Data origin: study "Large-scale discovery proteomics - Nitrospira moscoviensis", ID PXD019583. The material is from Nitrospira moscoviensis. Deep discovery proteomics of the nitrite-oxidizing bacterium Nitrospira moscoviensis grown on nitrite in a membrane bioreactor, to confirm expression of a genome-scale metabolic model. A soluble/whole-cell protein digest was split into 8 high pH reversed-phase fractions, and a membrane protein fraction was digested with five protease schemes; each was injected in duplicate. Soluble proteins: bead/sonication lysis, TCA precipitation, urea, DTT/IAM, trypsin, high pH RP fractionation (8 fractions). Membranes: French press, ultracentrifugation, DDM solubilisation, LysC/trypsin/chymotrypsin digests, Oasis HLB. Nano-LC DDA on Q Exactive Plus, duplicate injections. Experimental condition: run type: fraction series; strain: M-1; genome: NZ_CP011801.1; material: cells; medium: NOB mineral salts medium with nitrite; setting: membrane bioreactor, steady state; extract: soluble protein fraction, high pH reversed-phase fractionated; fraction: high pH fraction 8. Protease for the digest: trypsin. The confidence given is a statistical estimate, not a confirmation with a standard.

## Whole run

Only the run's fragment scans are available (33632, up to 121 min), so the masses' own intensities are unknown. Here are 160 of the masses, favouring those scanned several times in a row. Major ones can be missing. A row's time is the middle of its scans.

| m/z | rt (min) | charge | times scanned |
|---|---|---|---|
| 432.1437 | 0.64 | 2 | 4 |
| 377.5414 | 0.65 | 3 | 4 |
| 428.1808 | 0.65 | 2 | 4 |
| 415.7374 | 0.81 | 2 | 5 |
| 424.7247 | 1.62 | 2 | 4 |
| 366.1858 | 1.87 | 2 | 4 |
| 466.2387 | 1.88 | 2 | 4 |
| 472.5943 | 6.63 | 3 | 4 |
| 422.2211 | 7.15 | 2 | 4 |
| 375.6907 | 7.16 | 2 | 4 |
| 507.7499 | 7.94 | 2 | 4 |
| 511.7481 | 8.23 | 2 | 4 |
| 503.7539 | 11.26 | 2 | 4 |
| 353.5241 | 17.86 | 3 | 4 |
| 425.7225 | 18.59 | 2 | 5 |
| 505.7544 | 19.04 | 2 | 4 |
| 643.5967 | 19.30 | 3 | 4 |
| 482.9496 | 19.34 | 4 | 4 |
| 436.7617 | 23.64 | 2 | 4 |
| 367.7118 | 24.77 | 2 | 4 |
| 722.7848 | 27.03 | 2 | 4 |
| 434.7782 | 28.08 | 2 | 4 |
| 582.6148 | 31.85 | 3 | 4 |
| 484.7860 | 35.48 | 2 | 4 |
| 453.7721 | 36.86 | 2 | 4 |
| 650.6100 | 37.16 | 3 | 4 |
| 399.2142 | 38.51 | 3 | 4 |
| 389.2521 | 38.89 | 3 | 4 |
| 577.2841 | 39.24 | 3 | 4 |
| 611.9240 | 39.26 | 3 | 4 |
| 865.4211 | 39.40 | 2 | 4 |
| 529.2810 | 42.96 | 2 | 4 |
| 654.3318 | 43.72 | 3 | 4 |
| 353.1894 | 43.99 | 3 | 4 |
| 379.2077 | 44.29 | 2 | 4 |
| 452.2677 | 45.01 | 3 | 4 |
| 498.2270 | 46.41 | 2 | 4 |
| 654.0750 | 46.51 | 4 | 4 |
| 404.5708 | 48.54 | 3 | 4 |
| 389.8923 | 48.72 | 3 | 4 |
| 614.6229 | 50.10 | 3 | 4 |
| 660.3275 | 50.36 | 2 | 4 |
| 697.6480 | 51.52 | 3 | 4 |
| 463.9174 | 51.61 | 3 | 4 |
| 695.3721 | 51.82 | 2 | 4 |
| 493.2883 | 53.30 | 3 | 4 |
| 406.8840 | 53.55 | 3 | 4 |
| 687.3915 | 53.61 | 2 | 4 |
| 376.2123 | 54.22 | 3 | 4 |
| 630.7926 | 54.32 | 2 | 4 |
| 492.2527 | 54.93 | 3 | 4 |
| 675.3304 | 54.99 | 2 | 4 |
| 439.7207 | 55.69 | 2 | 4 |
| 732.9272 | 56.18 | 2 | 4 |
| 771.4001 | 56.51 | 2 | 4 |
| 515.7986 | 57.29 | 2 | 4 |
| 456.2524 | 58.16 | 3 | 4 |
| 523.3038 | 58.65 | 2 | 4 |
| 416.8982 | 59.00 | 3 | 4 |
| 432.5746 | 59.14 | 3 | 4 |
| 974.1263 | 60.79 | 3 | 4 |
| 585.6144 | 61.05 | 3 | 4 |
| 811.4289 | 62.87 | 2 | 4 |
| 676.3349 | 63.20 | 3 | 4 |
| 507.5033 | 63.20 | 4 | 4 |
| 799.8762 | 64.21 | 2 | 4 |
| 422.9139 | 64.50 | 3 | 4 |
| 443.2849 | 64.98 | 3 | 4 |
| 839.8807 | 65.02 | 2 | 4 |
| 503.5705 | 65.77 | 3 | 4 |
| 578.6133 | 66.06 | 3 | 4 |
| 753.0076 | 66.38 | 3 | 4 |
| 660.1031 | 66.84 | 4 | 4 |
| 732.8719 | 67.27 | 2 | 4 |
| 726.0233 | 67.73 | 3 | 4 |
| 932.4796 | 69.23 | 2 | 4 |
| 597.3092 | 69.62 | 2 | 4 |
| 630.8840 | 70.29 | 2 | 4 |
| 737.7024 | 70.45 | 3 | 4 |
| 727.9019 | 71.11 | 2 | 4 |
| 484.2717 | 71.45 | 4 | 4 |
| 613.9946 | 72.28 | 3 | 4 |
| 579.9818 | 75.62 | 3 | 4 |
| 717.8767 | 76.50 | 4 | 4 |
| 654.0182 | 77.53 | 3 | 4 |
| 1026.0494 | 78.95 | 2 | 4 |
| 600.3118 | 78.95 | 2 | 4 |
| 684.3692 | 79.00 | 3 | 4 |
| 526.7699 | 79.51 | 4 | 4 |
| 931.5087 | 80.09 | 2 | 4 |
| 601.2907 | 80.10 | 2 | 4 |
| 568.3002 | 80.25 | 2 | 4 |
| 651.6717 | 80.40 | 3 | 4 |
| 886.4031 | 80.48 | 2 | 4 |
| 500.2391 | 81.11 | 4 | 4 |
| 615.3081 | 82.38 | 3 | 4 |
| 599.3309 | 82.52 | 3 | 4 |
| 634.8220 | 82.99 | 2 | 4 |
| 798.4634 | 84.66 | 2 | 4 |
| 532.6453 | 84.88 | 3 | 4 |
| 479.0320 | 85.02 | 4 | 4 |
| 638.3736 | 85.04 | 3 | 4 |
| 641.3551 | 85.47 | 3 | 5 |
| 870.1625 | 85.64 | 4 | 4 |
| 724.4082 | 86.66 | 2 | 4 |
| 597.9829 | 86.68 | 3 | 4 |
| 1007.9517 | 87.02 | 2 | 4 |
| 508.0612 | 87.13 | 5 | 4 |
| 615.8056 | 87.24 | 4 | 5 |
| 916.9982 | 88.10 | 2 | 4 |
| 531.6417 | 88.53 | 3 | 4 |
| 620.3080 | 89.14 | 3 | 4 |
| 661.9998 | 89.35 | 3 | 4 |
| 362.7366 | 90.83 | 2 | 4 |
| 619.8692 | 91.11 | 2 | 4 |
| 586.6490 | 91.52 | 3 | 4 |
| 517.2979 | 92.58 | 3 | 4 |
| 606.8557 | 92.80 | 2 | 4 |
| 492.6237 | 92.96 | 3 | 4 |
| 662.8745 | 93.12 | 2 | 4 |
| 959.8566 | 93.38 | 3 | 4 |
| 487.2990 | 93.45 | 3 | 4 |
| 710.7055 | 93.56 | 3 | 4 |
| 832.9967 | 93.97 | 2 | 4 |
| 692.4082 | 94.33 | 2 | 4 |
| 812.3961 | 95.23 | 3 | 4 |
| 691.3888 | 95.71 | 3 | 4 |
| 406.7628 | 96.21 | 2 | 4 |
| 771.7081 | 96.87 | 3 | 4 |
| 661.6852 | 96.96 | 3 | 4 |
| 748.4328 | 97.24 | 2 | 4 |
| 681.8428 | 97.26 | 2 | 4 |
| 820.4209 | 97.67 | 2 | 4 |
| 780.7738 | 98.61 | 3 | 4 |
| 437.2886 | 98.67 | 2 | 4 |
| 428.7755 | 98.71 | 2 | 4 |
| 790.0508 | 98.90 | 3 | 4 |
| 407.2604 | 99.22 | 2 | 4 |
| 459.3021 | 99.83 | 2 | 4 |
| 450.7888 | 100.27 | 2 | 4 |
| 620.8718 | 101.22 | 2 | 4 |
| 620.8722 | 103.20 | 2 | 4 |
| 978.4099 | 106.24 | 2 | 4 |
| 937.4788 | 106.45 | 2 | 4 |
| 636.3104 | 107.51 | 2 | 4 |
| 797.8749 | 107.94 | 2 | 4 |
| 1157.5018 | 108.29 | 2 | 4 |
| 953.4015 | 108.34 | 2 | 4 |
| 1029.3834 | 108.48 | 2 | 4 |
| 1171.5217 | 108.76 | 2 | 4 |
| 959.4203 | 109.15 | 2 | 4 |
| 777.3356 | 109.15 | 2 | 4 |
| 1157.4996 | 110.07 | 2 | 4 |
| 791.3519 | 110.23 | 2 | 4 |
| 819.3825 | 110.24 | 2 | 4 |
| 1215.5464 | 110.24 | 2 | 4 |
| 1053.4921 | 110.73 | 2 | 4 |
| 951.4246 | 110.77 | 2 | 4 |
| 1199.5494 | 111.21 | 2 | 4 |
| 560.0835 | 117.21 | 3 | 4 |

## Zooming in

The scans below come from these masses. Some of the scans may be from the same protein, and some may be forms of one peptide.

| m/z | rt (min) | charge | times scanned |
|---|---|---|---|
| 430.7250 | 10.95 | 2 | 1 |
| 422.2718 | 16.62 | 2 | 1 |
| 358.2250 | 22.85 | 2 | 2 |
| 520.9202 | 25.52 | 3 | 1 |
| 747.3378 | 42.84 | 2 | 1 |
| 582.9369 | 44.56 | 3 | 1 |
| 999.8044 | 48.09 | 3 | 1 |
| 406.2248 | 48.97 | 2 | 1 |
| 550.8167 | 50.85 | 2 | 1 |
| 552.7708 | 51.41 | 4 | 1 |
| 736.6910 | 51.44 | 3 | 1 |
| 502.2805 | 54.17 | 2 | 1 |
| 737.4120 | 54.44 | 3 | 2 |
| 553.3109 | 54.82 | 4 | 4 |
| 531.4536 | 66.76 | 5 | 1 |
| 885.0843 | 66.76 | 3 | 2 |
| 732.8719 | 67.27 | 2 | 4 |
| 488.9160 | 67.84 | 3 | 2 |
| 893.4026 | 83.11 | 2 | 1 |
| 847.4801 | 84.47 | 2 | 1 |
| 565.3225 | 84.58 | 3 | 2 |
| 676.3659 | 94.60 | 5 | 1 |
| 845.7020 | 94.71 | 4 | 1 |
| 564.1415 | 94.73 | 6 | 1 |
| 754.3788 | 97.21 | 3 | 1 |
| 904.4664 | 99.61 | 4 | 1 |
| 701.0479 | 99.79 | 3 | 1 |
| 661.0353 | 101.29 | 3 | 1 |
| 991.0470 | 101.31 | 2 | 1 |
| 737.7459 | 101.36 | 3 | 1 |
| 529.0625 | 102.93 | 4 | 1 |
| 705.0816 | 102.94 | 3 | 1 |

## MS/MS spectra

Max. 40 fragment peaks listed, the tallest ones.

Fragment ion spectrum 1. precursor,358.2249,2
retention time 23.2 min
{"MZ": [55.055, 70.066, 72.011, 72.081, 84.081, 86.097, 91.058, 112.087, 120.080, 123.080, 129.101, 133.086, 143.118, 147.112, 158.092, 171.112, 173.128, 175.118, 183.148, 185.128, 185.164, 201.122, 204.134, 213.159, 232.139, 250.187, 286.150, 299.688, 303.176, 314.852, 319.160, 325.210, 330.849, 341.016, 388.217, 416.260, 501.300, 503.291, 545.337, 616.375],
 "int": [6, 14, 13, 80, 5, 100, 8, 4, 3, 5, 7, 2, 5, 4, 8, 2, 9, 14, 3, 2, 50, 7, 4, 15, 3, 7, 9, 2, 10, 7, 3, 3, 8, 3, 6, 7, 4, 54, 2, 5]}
Matched peaks: y1 +R (175.118) | y2 +G (232.139) | y3 +A (303.176) | y4 +I (416.260) | y5 +S (503.291) | y6 +L (616.375) | b2 +VL (213.159) | y1-17 (158.092) | y3-17 (286.150) | y6-18(2+) (299.688) | a2 (185.164) | internal LS-28 (173.128) | internal IA (185.128) | internal LS (201.122) | Imm-V (72.081) | Imm-L/I (86.097) | Imm-R-17 (112.087)
Leading candidate: VLSIAGR
Reliability: highly likely
From: DUF262 domain-containing protein (NITMOv2_3340, A0A0K2GFJ8)

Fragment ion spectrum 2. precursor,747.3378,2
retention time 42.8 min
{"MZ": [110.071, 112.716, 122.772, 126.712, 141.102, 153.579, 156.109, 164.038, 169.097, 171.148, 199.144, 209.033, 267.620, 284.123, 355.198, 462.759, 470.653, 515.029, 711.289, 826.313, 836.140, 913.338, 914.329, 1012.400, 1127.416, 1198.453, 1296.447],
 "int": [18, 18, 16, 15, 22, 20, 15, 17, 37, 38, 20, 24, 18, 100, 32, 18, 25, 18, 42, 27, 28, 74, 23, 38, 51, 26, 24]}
Matched peaks: y6 (711.289) | y7 +D (826.313) | y8 +S (913.338) | y9 +V (1012.400) | y10 +D (1127.416) | y11 +A (1198.453) | b2 +VV (199.144) | a2 (171.148) | internal PAD (284.123)
Leading candidate: VVPADVSDMSSC(+57.02)AR
Reliability: highly likely
From: Putative Adenosylhomocysteine nucleosidase (NITMOv2_0720, A0A0K2G857)

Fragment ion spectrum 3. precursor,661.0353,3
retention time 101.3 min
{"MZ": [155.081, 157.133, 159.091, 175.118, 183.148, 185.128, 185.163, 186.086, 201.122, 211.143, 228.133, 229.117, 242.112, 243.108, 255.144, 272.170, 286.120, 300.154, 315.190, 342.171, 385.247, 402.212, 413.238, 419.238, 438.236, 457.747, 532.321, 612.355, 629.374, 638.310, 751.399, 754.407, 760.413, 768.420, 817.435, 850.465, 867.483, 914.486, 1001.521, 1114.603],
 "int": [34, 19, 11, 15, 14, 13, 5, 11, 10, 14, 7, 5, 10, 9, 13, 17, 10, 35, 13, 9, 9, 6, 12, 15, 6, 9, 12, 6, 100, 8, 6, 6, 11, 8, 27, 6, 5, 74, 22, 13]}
Matched peaks: y1 +R (175.118) | y2 +P (272.170) | y3 +F (419.238) | y4 +L (532.321) | y5 +P (629.374) | y5(2+) (315.190) | y6 +M (760.413) | y7 +G (817.435) | y8 +P (914.486) | y8(2+) (457.747) | y9 +S (1001.521) | y10 +L (1114.603) | b2 +LA (185.128) | b3 +D (300.154) | b4 +L (413.238) | b8 (768.420) | b9 +V (867.483) | y2-17 (255.144) | y3-17 (402.212) | b8-17 (751.399) | b9-17 (850.465) | a2 (157.133) | internal PG (155.081) | internal PL-28 (183.148) | internal NA (186.086) | internal LS (201.122) | internal PL (211.143) | internal IN (228.133) | internal DL (229.117) | internal SPG (242.112) | internal NAG (243.108) | internal PGM (286.120)
Leading candidate: LADLINAGVLSPGMPLFPR
Reliability: almost certain
From: DUF262 domain-containing protein (NITMOv2_3340, A0A0K2GFJ8)

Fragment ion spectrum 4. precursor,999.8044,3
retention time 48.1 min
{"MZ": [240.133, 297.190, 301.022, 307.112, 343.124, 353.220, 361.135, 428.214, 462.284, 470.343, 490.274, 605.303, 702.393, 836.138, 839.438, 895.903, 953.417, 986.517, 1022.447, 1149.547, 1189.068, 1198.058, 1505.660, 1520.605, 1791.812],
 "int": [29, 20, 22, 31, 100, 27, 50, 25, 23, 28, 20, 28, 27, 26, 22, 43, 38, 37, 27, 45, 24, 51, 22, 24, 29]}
Matched peaks: no ion series assigned
Leading candidate: unknown

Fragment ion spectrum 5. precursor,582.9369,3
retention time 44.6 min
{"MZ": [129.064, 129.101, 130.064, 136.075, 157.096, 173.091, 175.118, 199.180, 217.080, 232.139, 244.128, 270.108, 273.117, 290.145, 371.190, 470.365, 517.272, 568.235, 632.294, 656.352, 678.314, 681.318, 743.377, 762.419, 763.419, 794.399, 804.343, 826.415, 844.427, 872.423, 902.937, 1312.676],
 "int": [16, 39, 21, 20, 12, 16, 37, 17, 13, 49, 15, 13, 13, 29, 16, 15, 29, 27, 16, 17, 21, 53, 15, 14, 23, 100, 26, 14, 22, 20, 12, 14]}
Matched peaks: y1 +R (175.118) | y2 +G (232.139) | y5 +GVE (517.272) | y6 +D (632.294) | y8 +GD (804.343) | b5 (656.352) | b6 +S (743.377) | b7 +E (872.423) | a7 (844.427)
Leading candidate: AREWLSEAGDDGVEGR
Reliability: almost certain
From: DUF262 domain-containing protein (NITMOv2_3340, A0A0K2GFJ8)
Probable second peptide in the scan: GASGVLLYDDR (2+, m/z 583.29): b2 (129.064) | b4 (273.117) | y2 (290.145) | y4 (568.235) | y5 (681.318) | y6 (794.399)

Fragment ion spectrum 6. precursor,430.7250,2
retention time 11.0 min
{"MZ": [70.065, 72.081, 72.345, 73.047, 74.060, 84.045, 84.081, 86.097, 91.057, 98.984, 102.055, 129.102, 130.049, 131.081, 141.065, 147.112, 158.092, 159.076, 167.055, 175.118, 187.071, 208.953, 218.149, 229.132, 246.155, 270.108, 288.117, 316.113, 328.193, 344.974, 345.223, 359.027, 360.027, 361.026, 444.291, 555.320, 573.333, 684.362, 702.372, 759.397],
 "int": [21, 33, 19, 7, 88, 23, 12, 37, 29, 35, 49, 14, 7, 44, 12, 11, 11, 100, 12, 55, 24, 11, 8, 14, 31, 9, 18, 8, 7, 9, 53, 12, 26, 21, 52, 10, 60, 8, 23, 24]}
Matched peaks: y1 +R (175.118) | y2 +A (246.155) | y3 +V (345.223) | y4 +V (444.291) | y5 +E (573.333) | y6 +E (702.372) | y7 +G (759.397) | b2 +TG (159.076) | b3 +E (288.117) | y1-17 (158.092) | y3-17 (328.193) | y5-18 (555.320) | y6-18 (684.362) | b2-18 (141.065) | b3-18 (270.108) | a1 (74.060) | a2 (131.081) | internal GE (187.071) | internal GEE (316.113) | Imm-V (72.081) | Imm-E-18 (84.045) | Imm-E (102.055)
Leading candidate: TGEEVVAR
Reliability: almost certain
From: DUF262 domain-containing protein (NITMOv2_3340, A0A0K2GFJ8)

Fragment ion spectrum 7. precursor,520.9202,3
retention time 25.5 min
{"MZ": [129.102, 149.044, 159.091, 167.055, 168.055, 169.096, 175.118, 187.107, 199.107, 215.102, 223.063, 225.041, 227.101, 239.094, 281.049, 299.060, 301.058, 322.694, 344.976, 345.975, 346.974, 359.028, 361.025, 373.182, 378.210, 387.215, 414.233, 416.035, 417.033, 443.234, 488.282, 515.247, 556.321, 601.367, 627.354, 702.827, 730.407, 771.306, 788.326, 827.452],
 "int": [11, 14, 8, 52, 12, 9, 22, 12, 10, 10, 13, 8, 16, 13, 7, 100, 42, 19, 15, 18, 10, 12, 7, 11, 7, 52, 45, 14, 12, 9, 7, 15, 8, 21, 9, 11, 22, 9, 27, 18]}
Matched peaks: y1 +R (175.118) | y5(2+) (322.694) | y6(2+) +E (387.215) | y11(2+) (702.827) | b3 +RSE (373.182) | b6 +WND (788.326) | y3-17 (443.234) | y4-17 (556.321) | y5-17 (627.354) | y6-18(2+) (378.210) | b6-17 (771.306) | precursor-17(3+) (515.247) | Imm-W (159.091)
Leading candidate: RSEWNDEAIRER
Reliability: highly likely
From: DUF262 domain-containing protein (NITMOv2_3340, A0A0K2GFJ8)

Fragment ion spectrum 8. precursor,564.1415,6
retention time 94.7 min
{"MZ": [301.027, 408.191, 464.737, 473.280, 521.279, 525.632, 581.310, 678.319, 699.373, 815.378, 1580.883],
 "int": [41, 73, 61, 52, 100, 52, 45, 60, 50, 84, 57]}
Matched peaks: y4 (473.280) | y6 +PE (699.373) | b7 (678.319) | b8 +H (815.378) | b8(2+) (408.191) | b9(2+) +I (464.737) | b10(2+) +L (521.279)
Leading candidate: HGPVATDHILFIAAGAFHVAKPSDLIPELQGR selected as M+2
Reliability: about even
From: ATP-dependent protease ATPase subunit HslU (hslU, A0A0K2G716), if the peptide is right

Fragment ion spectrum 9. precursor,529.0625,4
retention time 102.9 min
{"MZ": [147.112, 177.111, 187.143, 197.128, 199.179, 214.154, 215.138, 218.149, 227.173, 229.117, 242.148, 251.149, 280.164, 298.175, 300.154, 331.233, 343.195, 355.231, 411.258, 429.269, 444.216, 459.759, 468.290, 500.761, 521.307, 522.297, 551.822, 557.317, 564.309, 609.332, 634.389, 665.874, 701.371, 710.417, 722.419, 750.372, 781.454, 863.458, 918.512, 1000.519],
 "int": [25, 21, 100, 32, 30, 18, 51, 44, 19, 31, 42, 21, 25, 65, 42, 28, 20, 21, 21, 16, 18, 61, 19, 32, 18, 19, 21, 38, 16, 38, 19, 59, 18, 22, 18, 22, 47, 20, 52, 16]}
Matched peaks: y1 +K (147.112) | y2 +A (218.149) | y3 +L (331.233) | y4 +H (468.290) | y6 +EL (710.417) | y7 +A (781.454) | y8 +H (918.512) | y8(2+) (459.759) | y10(2+) +AL (551.822) | y11(2+) +D (609.332) | y12(2+) +L (665.874) | y13(2+) +L (722.419) | b2 +LT (215.138) | b4 +TL (429.269) | b2-18 (197.128) | b3-18 (298.175) | b4-18 (411.258) | a2 (187.143) | internal LL-28 (199.179) | internal LQ-28 (214.154) | internal LL (227.173) | internal LD (229.117) | internal LQ (242.148) | internal LH (251.149) | internal LDA (300.154) | internal TLQ (343.195) | internal LQL (355.231)
Leading candidate: LTTLQLLLDALHAELHLAK
Reliability: almost certain
From: DUF262 domain-containing protein (NITMOv2_3340, A0A0K2GFJ8)

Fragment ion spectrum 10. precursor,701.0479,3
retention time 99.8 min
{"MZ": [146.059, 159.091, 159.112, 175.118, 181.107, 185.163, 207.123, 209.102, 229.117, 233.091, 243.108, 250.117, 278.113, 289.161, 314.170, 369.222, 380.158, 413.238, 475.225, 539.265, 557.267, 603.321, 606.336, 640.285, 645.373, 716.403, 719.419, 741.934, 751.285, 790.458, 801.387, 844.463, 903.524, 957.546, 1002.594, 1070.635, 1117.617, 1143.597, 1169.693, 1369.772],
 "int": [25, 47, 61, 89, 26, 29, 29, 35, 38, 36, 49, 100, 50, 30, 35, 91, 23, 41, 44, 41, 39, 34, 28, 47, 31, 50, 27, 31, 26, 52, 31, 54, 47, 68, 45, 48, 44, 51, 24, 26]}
Matched peaks: y1 +R (175.118) | y2 +N (289.161) | y4 +GE (475.225) | y5 +K (603.321) | y6 +L (716.403) | y7 +Q (844.463) | y8 +L (957.546) | y9 +I (1070.635) | y10 +V (1169.693) | y12 +AE (1369.772) | y13(2+) +I (741.934) | b2 +NY (278.113) | a2 (250.117) | internal EV (229.117) | internal NQ (243.108) | internal IAE (314.170) | internal VIAE (413.238)
Leading candidate: NYNQVIAEVILQLKGENR
Reliability: almost certain
From: DUF262 domain-containing protein (NITMOv2_3340, A0A0K2GFJ8)

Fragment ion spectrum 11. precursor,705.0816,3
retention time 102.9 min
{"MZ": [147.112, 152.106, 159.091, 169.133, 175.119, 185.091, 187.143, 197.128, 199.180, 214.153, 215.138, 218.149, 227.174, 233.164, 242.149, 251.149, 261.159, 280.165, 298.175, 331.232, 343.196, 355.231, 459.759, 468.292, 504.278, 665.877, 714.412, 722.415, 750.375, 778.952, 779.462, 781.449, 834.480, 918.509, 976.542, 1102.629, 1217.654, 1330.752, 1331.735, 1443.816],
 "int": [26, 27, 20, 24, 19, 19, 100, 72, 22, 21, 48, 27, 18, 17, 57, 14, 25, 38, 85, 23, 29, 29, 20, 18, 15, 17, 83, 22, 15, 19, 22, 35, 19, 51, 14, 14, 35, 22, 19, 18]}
Same neutral mass as scan 9, in a different charge state and at about the same time. The peaks in common include scan 9's y2, y3, y4, y7, y8, y8(2+), y12(2+) and y13(2+).
Matched peaks: y1 +K (147.112) | y2 +A (218.149) | y3 +L (331.232) | y4 +H (468.292) | y7 +AEL (781.449) | y8 +H (918.509) | y8(2+) (459.759) | y10 +AL (1102.629) | y11 +D (1217.654) | y12 +L (1330.752) | y12(2+) (665.877) | y13 +L (1443.816) | y13(2+) (722.415) | y14(2+) +L (778.952) | b2 +LT (215.138) | y15-17(2+) (834.480) | b2-18 (197.128) | b3-18 (298.175) | a2 (187.143) | internal LL-28 (199.180) | internal LQ-28 (214.153) | internal LL (227.174) | internal LQ (242.149) | internal LH (251.149) | internal TLQ (343.196) | internal LQL (355.231)
Leading candidate: LTTLQLLLDALHAELHLAK
Reliability: almost certain
From: DUF262 domain-containing protein (NITMOv2_3340, A0A0K2GFJ8)

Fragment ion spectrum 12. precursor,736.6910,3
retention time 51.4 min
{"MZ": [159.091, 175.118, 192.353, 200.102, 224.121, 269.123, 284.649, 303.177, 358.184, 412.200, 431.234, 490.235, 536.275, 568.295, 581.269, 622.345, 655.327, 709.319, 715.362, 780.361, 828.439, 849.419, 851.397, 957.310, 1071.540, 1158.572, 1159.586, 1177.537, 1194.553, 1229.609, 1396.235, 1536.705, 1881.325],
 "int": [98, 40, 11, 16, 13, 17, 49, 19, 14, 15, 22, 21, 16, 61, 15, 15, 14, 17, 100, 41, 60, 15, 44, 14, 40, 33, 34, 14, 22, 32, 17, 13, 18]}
Matched peaks: y1 +R (175.118) | y2 +Q (303.177) | y3 +Q (431.234) | y4 +H (568.295) | y4(2+) (284.649) | y5 +F (715.362) | y5(2+) (358.184) | y6 +L (828.439) | y8 +GW (1071.540) | y8(2+) (536.275) | y9 +S (1158.572) | y10 +A (1229.609) | b6 (581.269) | b7 +Q (709.319) | b8 +A (780.361) | b9 +A (851.397) | b10(2+) +Q (490.235) | b13 +ASG (1194.553) | b13-17 (1177.537) | internal QA (200.102) | Imm-W (159.091)
Leading candidate: TGVGHEQAAQASGWLFHQQR
Reliability: almost certain
From: Putative Adenosylhomocysteine nucleosidase (NITMOv2_0720, A0A0K2G857)

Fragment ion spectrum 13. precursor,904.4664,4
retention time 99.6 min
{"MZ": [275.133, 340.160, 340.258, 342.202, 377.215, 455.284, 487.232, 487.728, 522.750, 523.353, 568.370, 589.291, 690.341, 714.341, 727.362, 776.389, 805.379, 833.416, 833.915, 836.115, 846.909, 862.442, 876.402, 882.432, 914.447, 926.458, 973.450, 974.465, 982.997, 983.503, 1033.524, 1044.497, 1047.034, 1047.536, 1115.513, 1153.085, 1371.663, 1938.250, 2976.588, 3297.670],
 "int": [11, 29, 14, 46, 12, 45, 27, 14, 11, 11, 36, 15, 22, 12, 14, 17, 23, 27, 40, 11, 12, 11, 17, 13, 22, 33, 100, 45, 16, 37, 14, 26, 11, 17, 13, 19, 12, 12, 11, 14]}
Matched peaks: y3 +TTR (377.215) | y5 +PD (589.291) | y6 +T (690.341) | y7 +D (805.379) | y8 +A (876.402) | y9 +P (973.450) | y9(2+) (487.232) | y10 +A (1044.497) | y10(2+) (522.750) | b3 +LLD (342.202) | b4 +L (455.284) | b5 +L (568.370) | internal LLL (340.258)
Leading candidate: LLDLLLPPPPPRPGFFDTAGDAAAQAPADTPDTTR
Reliability: highly likely
From: ATP-dependent protease ATPase subunit HslU (hslU, A0A0K2G716)

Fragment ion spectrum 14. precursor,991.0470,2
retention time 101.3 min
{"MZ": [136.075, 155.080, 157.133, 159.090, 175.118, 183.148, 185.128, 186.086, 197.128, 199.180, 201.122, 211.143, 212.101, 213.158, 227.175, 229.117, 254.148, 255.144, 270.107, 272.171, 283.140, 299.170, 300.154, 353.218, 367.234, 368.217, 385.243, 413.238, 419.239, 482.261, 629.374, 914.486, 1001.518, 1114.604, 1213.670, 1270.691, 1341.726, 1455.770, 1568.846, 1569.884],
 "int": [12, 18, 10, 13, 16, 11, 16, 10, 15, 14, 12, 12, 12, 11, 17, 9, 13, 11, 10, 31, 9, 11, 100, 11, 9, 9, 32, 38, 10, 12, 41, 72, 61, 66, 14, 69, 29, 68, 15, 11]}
Same neutral mass as scan 3, in a different charge state and at about the same time. Recurring here: scan 3's b4, y1, y2, y3, y5, y8, y9 and y10.
Matched peaks: y1 +R (175.118) | y2 +P (272.171) | y3 +F (419.239) | y5 +PL (629.374) | y8 +PGM (914.486) | y9 +S (1001.518) | y10 +L (1114.604) | y11 +V (1213.670) | y12 +G (1270.691) | y13 +A (1341.726) | y14 +N (1455.770) | y15 +I (1568.846) | b2 +LA (185.128) | b3 +D (300.154) | b4 +L (413.238) | y2-17 (255.144) | a2 (157.133) | a4 (385.243) | internal PG (155.080) | internal PL-28 (183.148) | internal NA (186.086) | internal LI-28 (199.180) | internal LS (201.122) | internal PL (211.143) | internal VL (213.158) | internal LI (227.175) | internal DL (229.117) | internal INA (299.170)
Leading candidate: LADLINAGVLSPGMPLFPR
Reliability: almost certain
From: DUF262 domain-containing protein (NITMOv2_3340, A0A0K2GFJ8)

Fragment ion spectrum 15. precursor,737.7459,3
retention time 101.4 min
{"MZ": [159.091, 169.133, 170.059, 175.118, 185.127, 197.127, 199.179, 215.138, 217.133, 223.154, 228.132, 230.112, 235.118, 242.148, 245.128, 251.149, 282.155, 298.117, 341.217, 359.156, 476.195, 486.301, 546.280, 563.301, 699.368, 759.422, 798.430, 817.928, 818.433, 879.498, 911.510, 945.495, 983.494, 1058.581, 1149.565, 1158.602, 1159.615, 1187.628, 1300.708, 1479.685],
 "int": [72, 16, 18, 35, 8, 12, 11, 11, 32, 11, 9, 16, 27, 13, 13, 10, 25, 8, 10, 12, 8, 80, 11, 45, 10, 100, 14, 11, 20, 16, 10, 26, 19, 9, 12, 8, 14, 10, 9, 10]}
Matched peaks: y1 +R (175.118) | y5 (563.301) | y5(2+) (282.155) | y7 +PV (759.422) | y8 +W (945.495) | y9 +I (1058.581) | y10 +E (1187.628) | y11 +I (1300.708) | b2 +TQ (230.112) | b3 +E (359.156) | b6 +VIQ (699.368) | b7 +V (798.430) | b8 +I (911.510) | y5-17 (546.280) | internal PV-28 (169.133) | internal PV (197.127) | internal QV (228.132) | internal IQ (242.148) | internal VIQ (341.217) | Imm-W (159.091)
Leading candidate: TQEVIQVIIEIWPVPPGHR
Reliability: almost certain
From: DUF262 domain-containing protein (NITMOv2_3340, A0A0K2GFJ8)

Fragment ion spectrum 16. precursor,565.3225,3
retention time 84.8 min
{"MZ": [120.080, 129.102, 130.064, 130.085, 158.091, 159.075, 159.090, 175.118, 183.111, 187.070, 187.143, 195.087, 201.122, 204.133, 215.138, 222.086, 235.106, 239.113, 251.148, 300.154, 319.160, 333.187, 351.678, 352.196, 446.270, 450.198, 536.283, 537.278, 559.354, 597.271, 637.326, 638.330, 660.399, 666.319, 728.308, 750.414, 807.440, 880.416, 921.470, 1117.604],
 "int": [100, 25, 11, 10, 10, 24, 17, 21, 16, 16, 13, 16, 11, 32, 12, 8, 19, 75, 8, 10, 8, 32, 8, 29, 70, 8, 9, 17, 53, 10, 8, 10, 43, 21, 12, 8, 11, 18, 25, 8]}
Matched peaks: y1 +R (175.118) | y3 +TG (333.187) | y4 +L (446.270) | y5 +L (559.354) | y6 +T (660.399) | b2 +DA (187.070) | b3 +L (300.154) | b5 +VH (536.283) | b6 +T (637.326) | b7 +L (750.414) | b8 +G (807.440) | b9 +N (921.470) | y1-17 (158.091) | b11-18 (1117.604) | a2 (159.075) | internal TL-28 (187.143) | internal TL (215.138) | internal HT (239.113) | internal HTL (352.196)
Leading candidate: DALVHTLGNLTLLTGR
Reliability: almost certain
From: DUF262 domain-containing protein (NITMOv2_3340, A0A0K2GFJ8)

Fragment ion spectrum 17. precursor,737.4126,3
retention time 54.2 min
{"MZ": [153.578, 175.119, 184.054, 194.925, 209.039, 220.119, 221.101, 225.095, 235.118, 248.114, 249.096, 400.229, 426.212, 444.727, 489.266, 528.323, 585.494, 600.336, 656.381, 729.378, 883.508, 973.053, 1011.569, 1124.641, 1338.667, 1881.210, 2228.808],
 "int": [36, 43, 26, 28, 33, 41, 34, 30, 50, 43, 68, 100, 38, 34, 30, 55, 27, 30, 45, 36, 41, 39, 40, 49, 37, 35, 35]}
Matched peaks: y1 +R (175.119) | y4 +PAG (400.229) | y5 +K (528.323) | y6 +Q (656.381) | y8 +QV (883.508) | y9 +Q (1011.569) | y10 +L (1124.641) | y18(2+) (973.053) | b8(2+) (444.727) | b11(2+) +VVL (600.336) | b2-18 (248.114) | b2-17 (249.096) | internal HP (235.118)
Leading candidate: QHPHFLGAVVLQQVQKPAGR
Reliability: highly likely
From: DUF262 domain-containing protein (NITMOv2_3340, A0A0K2GFJ8)

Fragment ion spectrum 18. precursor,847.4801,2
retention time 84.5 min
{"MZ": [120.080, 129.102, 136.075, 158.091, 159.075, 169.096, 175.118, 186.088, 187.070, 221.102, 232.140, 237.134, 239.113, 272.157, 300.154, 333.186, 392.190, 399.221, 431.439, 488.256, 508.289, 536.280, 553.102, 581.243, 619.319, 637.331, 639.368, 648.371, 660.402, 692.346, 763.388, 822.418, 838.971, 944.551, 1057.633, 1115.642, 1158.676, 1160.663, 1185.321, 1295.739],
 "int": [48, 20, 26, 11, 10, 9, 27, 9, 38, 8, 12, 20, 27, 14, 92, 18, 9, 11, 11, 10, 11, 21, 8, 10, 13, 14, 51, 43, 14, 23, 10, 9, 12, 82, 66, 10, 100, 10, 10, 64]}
The same neutral mass as scan 16, in a different charge state and at about the same time. Recurring here: that scan's b2, b3, b5, b6, y1, y3 and y6.
Matched peaks: y1 +R (175.118) | y2 +G (232.140) | y3 +T (333.186) | y6 +TLL (660.402) | y9 +GNL (944.551) | y10 +L (1057.633) | y11 +T (1158.676) | y12 +H (1295.739) | y12(2+) (648.371) | b2 +DA (187.070) | b3 +L (300.154) | b4 +V (399.221) | b5 +H (536.280) | b6 +T (637.331) | y1-17 (158.091) | y12-18(2+) (639.368) | b6-18 (619.319) | a2 (159.075) | a3 (272.157) | a5 (508.289) | precursor-17(2+) (838.971) | internal HT-18 (221.102) | internal VH (237.134) | internal HT (239.113)
Leading candidate: DALVHTLGNLTLLTGR
Reliability: almost certain
From: DUF262 domain-containing protein (NITMOv2_3340, A0A0K2GFJ8)

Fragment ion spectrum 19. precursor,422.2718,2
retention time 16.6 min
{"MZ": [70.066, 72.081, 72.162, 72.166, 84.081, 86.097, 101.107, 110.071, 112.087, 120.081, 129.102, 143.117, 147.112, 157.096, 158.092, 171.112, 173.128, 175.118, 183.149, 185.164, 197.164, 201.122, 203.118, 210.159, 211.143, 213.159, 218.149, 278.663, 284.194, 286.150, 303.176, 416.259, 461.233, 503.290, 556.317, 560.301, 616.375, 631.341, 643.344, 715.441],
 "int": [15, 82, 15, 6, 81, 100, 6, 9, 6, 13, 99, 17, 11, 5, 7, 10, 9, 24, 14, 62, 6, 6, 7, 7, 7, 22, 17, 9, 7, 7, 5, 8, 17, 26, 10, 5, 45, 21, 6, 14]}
Relative to scan 1, this peptide measures about 128.09 Da heavier. Recurring here: that scan's y1, y3, y4, y5 and y6.
Matched peaks: y1 +R (175.118) | y3 +AG (303.176) | y4 +I (416.259) | y5 +S (503.290) | y6 +L (616.375) | y7 +V (715.441) | y1-17 (158.092) | y3-17 (286.150) | b2-18 (210.159) | b2-17 (211.143) | a1 (101.107) | internal LS-28 (173.128) | internal LS (201.122) | Imm-V (72.081) | Imm-K-17 (84.081) | Imm-L/I (86.097) | Imm-R-17 (112.087)
Leading candidate: KVLSIAGR
Reliability: almost certain
From: DUF262 domain-containing protein (NITMOv2_3340, A0A0K2GFJ8)
Probable second peptide in the scan: VLAVGADAK (2+, m/z 422.25): y1 (147.112) | b2 (213.159) | y2 (218.149) | b3 (284.194) | y5 (461.233) | y6 (560.301) | y7 (631.341)

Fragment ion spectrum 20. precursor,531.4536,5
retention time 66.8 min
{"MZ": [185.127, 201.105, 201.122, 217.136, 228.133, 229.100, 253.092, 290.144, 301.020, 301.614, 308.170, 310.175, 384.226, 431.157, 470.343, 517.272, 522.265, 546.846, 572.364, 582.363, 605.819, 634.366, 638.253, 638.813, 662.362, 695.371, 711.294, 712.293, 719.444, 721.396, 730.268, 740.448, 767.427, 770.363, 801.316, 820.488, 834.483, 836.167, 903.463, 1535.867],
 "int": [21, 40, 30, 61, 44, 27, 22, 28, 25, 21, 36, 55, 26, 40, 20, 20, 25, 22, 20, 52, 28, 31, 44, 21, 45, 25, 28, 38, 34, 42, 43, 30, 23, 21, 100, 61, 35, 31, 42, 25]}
Matched peaks: y2 +YK (310.175) | y6 (695.371) | y8 +HA (903.463) | y11(2+) +GHI (605.819) | y12(2+) +L (662.362) | b5(2+) (301.614) | b8 +AGA (801.316) | internal LGH (308.170) | internal PMSD (431.157)
Leading candidate: YADHDAGAPMSDVLGHIHAASQVYK
Reliability: highly likely
From: DUF262 domain-containing protein (NITMOv2_3340, A0A0K2GFJ8)

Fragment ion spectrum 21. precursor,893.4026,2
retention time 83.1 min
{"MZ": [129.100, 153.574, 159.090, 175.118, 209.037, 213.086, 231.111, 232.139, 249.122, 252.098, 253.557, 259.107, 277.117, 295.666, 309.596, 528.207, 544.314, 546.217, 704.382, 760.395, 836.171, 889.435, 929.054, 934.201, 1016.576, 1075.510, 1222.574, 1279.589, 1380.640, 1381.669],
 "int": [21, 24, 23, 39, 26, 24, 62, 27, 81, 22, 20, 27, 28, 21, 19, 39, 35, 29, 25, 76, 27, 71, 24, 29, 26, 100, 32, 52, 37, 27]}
Matched peaks: y1 +R (175.118) | y2 +G (232.139) | y5 +VNV (544.314) | y7 +SE (760.395) | y8 +E (889.435) | y9 +W (1075.510) | y10 +F (1222.574) | y11 +G (1279.589) | y12 +T (1380.640) | b2 +EF (277.117) | b2-18 (259.107) | b5-18 (546.217) | a2 (249.122) | Imm-W (159.090)
Leading candidate: EFETGFWESEVNVGR
Reliability: almost certain
From: DUF262 domain-containing protein (NITMOv2_3340, A0A0K2GFJ8)

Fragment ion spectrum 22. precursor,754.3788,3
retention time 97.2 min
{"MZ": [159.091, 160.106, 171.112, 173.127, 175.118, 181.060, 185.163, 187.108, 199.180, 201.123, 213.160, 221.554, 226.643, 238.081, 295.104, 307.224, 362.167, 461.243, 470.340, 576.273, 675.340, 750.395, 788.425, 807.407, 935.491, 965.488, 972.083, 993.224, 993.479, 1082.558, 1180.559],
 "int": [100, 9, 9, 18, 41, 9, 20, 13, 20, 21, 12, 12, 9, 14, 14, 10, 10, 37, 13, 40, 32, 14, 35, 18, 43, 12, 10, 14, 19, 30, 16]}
Matched peaks: y1 +R (175.118) | y4 +QAS (461.243) | y5 +D (576.273) | y6 +V (675.340) | y7 +L (788.425) | y8 +F (935.491) | y9 +F (1082.558) | b2 +IV (213.160) | b7 (750.395) | b8 +G (807.407) | b9 +W (993.479) | a2 (185.163) | a9 (965.488) | Imm-W (159.091)
Leading candidate: IVGHQTNGWWFFLVDQASR
Reliability: almost certain
From: DUF262 domain-containing protein (NITMOv2_3340, A0A0K2GFJ8)

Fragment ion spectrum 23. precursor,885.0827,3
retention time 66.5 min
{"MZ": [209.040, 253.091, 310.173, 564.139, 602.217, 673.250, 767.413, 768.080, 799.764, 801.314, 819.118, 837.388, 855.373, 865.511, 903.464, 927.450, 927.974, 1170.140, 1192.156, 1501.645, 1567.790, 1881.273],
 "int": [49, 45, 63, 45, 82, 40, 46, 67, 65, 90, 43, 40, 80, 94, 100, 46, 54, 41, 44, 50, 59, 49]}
The same neutral mass as scan 20, in a different charge state and at about the same time. Recurring here: that scan's b8, y2 and y8.
Matched peaks: y2 +YK (310.173) | y8 (903.464) | b5 (602.217) | b6 +A (673.250) | b8 +GA (801.314)
Leading candidate: YADHDAGAPMSDVLGHIHAASQVYK
Reliability: about even
From: DUF262 domain-containing protein (NITMOv2_3340, A0A0K2GFJ8), if the peptide is right

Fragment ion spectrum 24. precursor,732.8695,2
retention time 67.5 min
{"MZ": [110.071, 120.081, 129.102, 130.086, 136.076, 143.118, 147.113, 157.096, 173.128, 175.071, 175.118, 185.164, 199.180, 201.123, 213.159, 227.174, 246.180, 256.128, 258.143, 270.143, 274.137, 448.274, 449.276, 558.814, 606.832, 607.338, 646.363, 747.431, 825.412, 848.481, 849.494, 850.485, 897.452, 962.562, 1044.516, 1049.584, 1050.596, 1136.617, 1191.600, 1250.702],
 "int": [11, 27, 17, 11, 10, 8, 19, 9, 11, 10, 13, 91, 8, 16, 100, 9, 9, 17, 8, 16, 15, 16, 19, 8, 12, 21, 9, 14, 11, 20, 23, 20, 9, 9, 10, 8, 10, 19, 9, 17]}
Matched peaks: y1 +R (175.118) | y5 (646.363) | y7 +NH (897.452) | y9 +FF (1191.600) | b2 +SS (175.071) | b3 +V (274.137) | b3-18 (256.128) | Imm-H (110.071) | Imm-F (120.081)
Leading candidate: SSVFFNHWLTAR
Reliability: highly likely
From: DUF262 domain-containing protein (NITMOv2_3340, A0A0K2GFJ8)

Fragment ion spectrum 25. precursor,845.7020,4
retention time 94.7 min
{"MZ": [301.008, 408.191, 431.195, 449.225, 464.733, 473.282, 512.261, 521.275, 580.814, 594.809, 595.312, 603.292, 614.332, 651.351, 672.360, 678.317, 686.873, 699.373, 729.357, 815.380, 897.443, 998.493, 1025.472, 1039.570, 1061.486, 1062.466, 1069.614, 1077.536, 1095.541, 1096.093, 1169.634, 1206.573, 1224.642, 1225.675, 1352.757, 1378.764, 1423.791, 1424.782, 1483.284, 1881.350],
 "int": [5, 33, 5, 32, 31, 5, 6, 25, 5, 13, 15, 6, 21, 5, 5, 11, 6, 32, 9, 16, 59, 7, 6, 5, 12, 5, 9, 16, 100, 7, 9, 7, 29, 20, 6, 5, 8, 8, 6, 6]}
Matched peaks: y4 (473.282) | y6 +PE (699.373) | y11 (1224.642) | y12 +K (1352.757) | y13 +A (1423.791) | y23(2+) (1225.675) | b7 (678.317) | b8 +H (815.380) | b8(2+) (408.191) | b9(2+) +I (464.733) | b10(2+) +L (521.275) | b11(2+) +F (594.809) | b12(2+) +I (651.351) | b13(2+) +A (686.873) | b23(2+) (1169.634) | b11(2+)+i (595.312) | y13+i (1424.782)
Leading candidate: HGPVATDHILFIAAGAFHVAKPSDLIPELQGR selected as M+2
Reliability: highly likely
From: ATP-dependent protease ATPase subunit HslU (hslU, A0A0K2G716)

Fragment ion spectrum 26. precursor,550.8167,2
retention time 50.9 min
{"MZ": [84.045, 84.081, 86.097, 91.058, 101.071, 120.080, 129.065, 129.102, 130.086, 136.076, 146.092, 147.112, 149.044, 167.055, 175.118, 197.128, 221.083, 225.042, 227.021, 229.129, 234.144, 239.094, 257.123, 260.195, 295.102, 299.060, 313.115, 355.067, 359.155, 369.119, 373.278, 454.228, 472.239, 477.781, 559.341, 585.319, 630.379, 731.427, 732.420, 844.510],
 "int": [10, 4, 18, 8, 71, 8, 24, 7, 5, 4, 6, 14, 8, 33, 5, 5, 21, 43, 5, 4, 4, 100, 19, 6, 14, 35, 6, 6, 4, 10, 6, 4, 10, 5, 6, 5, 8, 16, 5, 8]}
Matched peaks: y1 +K (147.112) | y2 +I (260.195) | y3 +L (373.278) | y5 +AD (559.341) | y6 +A (630.379) | y7 +T (731.427) | y8 +L (844.510) | b2 +GA (129.065) | b3 +Q (257.123) | y1-18 (129.102) | y1-17 (130.086) | y9-18(2+) (477.781) | b5-17 (454.228) | a2 (101.071) | a3 (229.129) | internal TAAD (359.155) | Imm-Q-17 (84.045) | Imm-K-17 (84.081) | Imm-L/I (86.097)
Leading candidate: GAQLTAADLIK
Reliability: almost certain
From: DUF262 domain-containing protein (NITMOv2_3340, A0A0K2GFJ8)

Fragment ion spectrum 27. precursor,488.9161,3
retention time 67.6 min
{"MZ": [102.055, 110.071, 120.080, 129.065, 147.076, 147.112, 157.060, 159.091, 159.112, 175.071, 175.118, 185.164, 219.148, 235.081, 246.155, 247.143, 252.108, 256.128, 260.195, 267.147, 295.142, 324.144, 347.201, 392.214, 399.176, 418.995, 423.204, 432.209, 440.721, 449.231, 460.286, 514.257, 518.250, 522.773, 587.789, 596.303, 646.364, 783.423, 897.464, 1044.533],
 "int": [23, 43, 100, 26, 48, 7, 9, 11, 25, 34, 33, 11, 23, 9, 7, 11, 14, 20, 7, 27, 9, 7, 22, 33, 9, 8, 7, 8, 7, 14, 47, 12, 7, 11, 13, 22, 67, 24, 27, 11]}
Same neutral mass as scan 24, in a different charge state and at about the same time. Recurring here: scan 24's b2, y1, y5 and y7.
Matched peaks: y1 +R (175.118) | y2 +A (246.155) | y3 +T (347.201) | y4 +L (460.286) | y5 +W (646.364) | y6 +H (783.423) | y6(2+) (392.214) | y7 +N (897.464) | y7(2+) (449.231) | y8 +F (1044.533) | y8(2+) (522.773) | y9(2+) +F (596.303) | b2 +SS (175.071) | y7-17(2+) (440.721) | y8-17(2+) (514.257) | y9-17(2+) (587.789) | b2-18 (157.060) | b3-18 (256.128) | a2 (147.076) | internal VF-28 (219.148) | internal VF (247.143) | internal NH (252.108) | internal FF-28 (267.147) | internal FF (295.142) | internal HW (324.144) | internal FNH (399.176) | Imm-H (110.071) | Imm-F (120.080) | Imm-W (159.091)
Leading candidate: SSVFFNHWLTAR
Reliability: almost certain
From: DUF262 domain-containing protein (NITMOv2_3340, A0A0K2GFJ8)

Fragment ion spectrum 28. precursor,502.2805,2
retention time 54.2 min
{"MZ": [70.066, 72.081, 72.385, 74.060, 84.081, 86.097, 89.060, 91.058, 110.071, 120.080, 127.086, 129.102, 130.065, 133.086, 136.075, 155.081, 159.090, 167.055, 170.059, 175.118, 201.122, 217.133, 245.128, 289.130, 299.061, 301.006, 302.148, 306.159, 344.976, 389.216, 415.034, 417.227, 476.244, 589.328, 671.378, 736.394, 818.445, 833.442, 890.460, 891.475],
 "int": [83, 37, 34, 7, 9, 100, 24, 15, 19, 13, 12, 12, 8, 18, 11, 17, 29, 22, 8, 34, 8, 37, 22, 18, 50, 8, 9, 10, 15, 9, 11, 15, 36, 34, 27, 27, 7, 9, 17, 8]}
Matched peaks: y1 +R (175.118) | y3 +VD (389.216) | y4 +S (476.244) | y5 +L (589.328) | y6 +F (736.394) | y7 +P (833.442) | y7(2+) (417.227) | y8 +G (890.460) | internal GP-28 (127.086) | internal GP (155.081) | internal LS (201.122) | internal PF-28 (217.133) | internal PF (245.128) | internal GPF (302.148) | Imm-P (70.066) | Imm-V (72.081) | Imm-L/I (86.097) | Imm-F (120.080)
Leading candidate: IGPFLSVDR
Reliability: almost certain
From: Putative Adenosylhomocysteine nucleosidase (NITMOv2_0720, A0A0K2G857)

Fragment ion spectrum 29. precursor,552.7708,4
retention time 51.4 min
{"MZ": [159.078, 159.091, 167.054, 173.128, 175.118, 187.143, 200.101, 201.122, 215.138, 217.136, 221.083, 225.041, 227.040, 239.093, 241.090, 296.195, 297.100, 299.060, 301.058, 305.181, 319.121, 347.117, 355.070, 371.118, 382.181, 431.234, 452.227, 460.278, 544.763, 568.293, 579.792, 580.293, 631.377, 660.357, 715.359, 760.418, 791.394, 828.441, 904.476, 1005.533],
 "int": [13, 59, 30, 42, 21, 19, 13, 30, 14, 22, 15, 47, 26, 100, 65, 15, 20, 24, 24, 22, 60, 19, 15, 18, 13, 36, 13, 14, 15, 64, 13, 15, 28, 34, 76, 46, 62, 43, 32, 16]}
The same neutral mass as scan 12, at another charge and at about the same time. The peaks in common include scan 12's y1, y3, y4, y5 and y6.
Matched peaks: y1 +R (175.118) | y3 +QQ (431.234) | y4 +H (568.293) | y5 +F (715.359) | y6 +L (828.441) | y9(2+) +SGW (579.792) | b2 +TG (159.078) | b5 +VGH (452.227) | Imm-W (159.091) | y9(2+)+i (580.293)
Leading candidate: TGVGHEQAAQASGWLFHQQR
Reliability: highly likely
From: Putative Adenosylhomocysteine nucleosidase (NITMOv2_0720, A0A0K2G857)
Probable second peptide in the scan: VTIMAEIAEK (2+, m/z 552.80): b2 (201.122) | y4 (460.278) | y6 (660.357) | y7 (791.394) | y8 (904.476)

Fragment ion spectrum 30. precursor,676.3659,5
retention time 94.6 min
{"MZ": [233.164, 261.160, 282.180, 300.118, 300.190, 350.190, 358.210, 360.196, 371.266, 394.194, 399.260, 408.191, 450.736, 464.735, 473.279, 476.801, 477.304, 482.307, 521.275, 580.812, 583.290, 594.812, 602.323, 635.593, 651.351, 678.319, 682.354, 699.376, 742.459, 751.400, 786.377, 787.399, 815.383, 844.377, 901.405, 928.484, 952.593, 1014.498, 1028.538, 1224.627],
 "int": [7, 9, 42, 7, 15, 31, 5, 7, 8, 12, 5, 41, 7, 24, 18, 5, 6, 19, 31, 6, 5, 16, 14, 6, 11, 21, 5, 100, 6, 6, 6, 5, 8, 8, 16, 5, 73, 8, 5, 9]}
Matched peaks: y3 +QGR (360.196) | y4 +L (473.279) | y5 +E (602.323) | y6 +P (699.376) | y6(2+) (350.190) | b7 (678.319) | b8 +H (815.383) | b8(2+) (408.191) | b9(2+) +I (464.735) | b10(2+) +L (521.275) | b11(2+) +F (594.812) | b12(2+) +I (651.351) | b18(2+) (928.484) | y6-17 (682.354) | internal LF-28 (233.164) | internal LF (261.160) | internal PSD (300.118)
Leading candidate: HGPVATDHILFIAAGAFHVAKPSDLIPELQGR
Reliability: highly likely
From: ATP-dependent protease ATPase subunit HslU (hslU, A0A0K2G716)
Probable second peptide in the scan: ISVVPLFIPPLR (2+, m/z 675.93): b3 (300.190) | b4 (399.260) | y4 (482.307) | y6 (742.459) | y8 (952.593)

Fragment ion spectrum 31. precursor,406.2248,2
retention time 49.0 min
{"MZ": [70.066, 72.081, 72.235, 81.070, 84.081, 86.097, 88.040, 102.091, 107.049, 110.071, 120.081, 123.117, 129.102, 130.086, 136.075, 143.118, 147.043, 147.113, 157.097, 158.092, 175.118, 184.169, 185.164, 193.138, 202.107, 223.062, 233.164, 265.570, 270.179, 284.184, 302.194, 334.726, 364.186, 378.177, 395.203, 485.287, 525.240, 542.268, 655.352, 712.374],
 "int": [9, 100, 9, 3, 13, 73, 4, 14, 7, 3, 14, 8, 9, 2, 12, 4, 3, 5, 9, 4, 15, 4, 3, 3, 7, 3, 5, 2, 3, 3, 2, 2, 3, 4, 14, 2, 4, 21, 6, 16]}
Matched peaks: y1 +R (175.118) | y3 +GY (395.203) | y4 +F (542.268) | y5 +L (655.352) | y6 +G (712.374) | b2 +VG (157.097) | b3 +L (270.179) | y1-17 (158.092) | y3-17 (378.177) | y4-17 (525.240) | a2 (129.102) | Imm-V (72.081) | Imm-L/I (86.097) | Imm-F (120.081) | Imm-Y (136.075)
Leading candidate: VGLFGYR
Reliability: almost certain
From: DUF262 domain-containing protein (NITMOv2_3340, A0A0K2GFJ8)

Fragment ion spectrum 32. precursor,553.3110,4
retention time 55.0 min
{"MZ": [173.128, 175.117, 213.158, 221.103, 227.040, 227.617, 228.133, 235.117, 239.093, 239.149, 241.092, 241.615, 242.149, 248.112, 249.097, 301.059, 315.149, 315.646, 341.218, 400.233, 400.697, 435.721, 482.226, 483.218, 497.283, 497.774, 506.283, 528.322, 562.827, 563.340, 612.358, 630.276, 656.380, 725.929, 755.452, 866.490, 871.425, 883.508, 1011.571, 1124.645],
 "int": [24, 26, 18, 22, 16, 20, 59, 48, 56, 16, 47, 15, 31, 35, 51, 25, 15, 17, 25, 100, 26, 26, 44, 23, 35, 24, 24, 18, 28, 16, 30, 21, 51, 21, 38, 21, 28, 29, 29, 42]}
The same neutral mass as scan 17, at another charge. Recurring here: scan 17's y1, y4, y5, y6, y8, y9 and y10.
Matched peaks: y1 +R (175.117) | y4 +PAG (400.233) | y5 +K (528.322) | y6 +Q (656.380) | y7 +V (755.452) | y8 +Q (883.508) | y9 +Q (1011.571) | y9(2+) (506.283) | y10 +L (1124.645) | y10(2+) (562.827) | y11(2+) +V (612.358) | y14(2+) +GAV (725.929) | y8-17 (866.490) | y9-17(2+) (497.774) | b2-18 (248.112) | b2-17 (249.097) | b4-18 (482.226) | b4-17 (483.218) | b4-18(2+) (241.615) | b5-17 (630.276) | b5-18(2+) (315.149) | b5-17(2+) (315.646) | b7-17(2+) (400.697) | b8-17 (871.425) | b8-18(2+) (435.721) | internal VL (213.158) | internal QV (228.133) | internal HP (235.117) | internal LQ (242.149) | internal VLQ (341.218)
Leading candidate: QHPHFLGAVVLQQVQKPAGR
Reliability: almost certain
From: DUF262 domain-containing protein (NITMOv2_3340, A0A0K2GFJ8)

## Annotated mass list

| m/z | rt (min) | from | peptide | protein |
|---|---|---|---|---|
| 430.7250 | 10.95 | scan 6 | TGEEVVAR | DUF262 domain-containing protein (A0A0K2GFJ8) |
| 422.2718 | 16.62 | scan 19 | KVLSIAGR | DUF262 domain-containing protein (A0A0K2GFJ8) |
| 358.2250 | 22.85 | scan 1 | VLSIAGR | DUF262 domain-containing protein (A0A0K2GFJ8) |
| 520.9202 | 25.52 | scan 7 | RSEWNDEAIRER | DUF262 domain-containing protein (A0A0K2GFJ8) |
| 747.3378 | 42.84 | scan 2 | VVPADVSDMSSC(+57.02)AR | Putative Adenosylhomocysteine nucleosidase (A0A0K2G857) |
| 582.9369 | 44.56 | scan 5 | AREWLSEAGDDGVEGR | DUF262 domain-containing protein (A0A0K2GFJ8) |
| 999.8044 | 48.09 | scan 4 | no label | - |
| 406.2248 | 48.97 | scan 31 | VGLFGYR | DUF262 domain-containing protein (A0A0K2GFJ8) |
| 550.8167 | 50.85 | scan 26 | GAQLTAADLIK | DUF262 domain-containing protein (A0A0K2GFJ8) |
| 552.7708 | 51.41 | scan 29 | TGVGHEQAAQASGWLFHQQR | Putative Adenosylhomocysteine nucleosidase (A0A0K2G857) |
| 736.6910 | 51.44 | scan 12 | TGVGHEQAAQASGWLFHQQR | Putative Adenosylhomocysteine nucleosidase (A0A0K2G857) |
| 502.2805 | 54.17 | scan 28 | IGPFLSVDR | Putative Adenosylhomocysteine nucleosidase (A0A0K2G857) |
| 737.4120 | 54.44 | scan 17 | QHPHFLGAVVLQQVQKPAGR | DUF262 domain-containing protein (A0A0K2GFJ8) |
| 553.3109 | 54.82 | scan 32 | QHPHFLGAVVLQQVQKPAGR | DUF262 domain-containing protein (A0A0K2GFJ8) |
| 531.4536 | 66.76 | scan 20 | YADHDAGAPMSDVLGHIHAASQVYK | DUF262 domain-containing protein (A0A0K2GFJ8) |
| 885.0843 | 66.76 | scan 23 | YADHDAGAPMSDVLGHIHAASQVYK (uncertain) | DUF262 domain-containing protein (A0A0K2GFJ8), if the peptide is right |
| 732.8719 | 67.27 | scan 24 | SSVFFNHWLTAR | DUF262 domain-containing protein (A0A0K2GFJ8) |
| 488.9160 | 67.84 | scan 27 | SSVFFNHWLTAR | DUF262 domain-containing protein (A0A0K2GFJ8) |
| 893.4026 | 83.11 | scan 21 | EFETGFWESEVNVGR | DUF262 domain-containing protein (A0A0K2GFJ8) |
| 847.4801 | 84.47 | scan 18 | DALVHTLGNLTLLTGR | DUF262 domain-containing protein (A0A0K2GFJ8) |
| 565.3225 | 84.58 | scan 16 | DALVHTLGNLTLLTGR | DUF262 domain-containing protein (A0A0K2GFJ8) |
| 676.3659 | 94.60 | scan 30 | HGPVATDHILFIAAGAFHVAKPSDLIPELQGR | hslU |
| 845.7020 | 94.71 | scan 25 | HGPVATDHILFIAAGAFHVAKPSDLIPELQGR selected as M+2 | hslU |
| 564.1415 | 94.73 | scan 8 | HGPVATDHILFIAAGAFHVAKPSDLIPELQGR selected as M+2 (uncertain) | hslU, if the peptide is right |
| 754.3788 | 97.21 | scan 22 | IVGHQTNGWWFFLVDQASR | DUF262 domain-containing protein (A0A0K2GFJ8) |
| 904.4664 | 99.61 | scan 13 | LLDLLLPPPPPRPGFFDTAGDAAAQAPADTPDTTR | hslU |
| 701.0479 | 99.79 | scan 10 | NYNQVIAEVILQLKGENR | DUF262 domain-containing protein (A0A0K2GFJ8) |
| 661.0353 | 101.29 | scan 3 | LADLINAGVLSPGMPLFPR | DUF262 domain-containing protein (A0A0K2GFJ8) |
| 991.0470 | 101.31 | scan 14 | LADLINAGVLSPGMPLFPR | DUF262 domain-containing protein (A0A0K2GFJ8) |
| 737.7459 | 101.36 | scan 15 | TQEVIQVIIEIWPVPPGHR | DUF262 domain-containing protein (A0A0K2GFJ8) |
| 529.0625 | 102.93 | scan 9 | LTTLQLLLDALHAELHLAK | DUF262 domain-containing protein (A0A0K2GFJ8) |
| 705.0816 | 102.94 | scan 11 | LTTLQLLLDALHAELHLAK | DUF262 domain-containing protein (A0A0K2GFJ8) |

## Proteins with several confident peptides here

- Scans 1, 3, 5, 6, 7, 9, 10, 11, 14, 15, 16, 17, 18, 19, 20, 21, 22, 24, 26, 27, 31 and 32: 17 peptides of DUF262 domain-containing protein (NITMOv2_3340, A0A0K2GFJ8). These scans cover residues 57-76, 89-107, 178-193, 229-239, 263-277, 283-302, 311-335, 351-357, 409-426, 529-544, 575-613, 630-648 and 682-700 of its 731 residues. Scan 23 may belong here too.
- Scans 2, 12, 28 and 29: 3 peptides of Putative Adenosylhomocysteine nucleosidase (NITMOv2_0720, A0A0K2G857). These scans cover residues 9-22, 68-87 and 151-159 of its 279 residues.
- Scans 13, 25 and 30: 2 peptides of ATP-dependent protease ATPase subunit HslU (hslU, A0A0K2G716). These scans cover residues 143-177 and 316-347 of its 465 residues. Scan 8 may belong here too.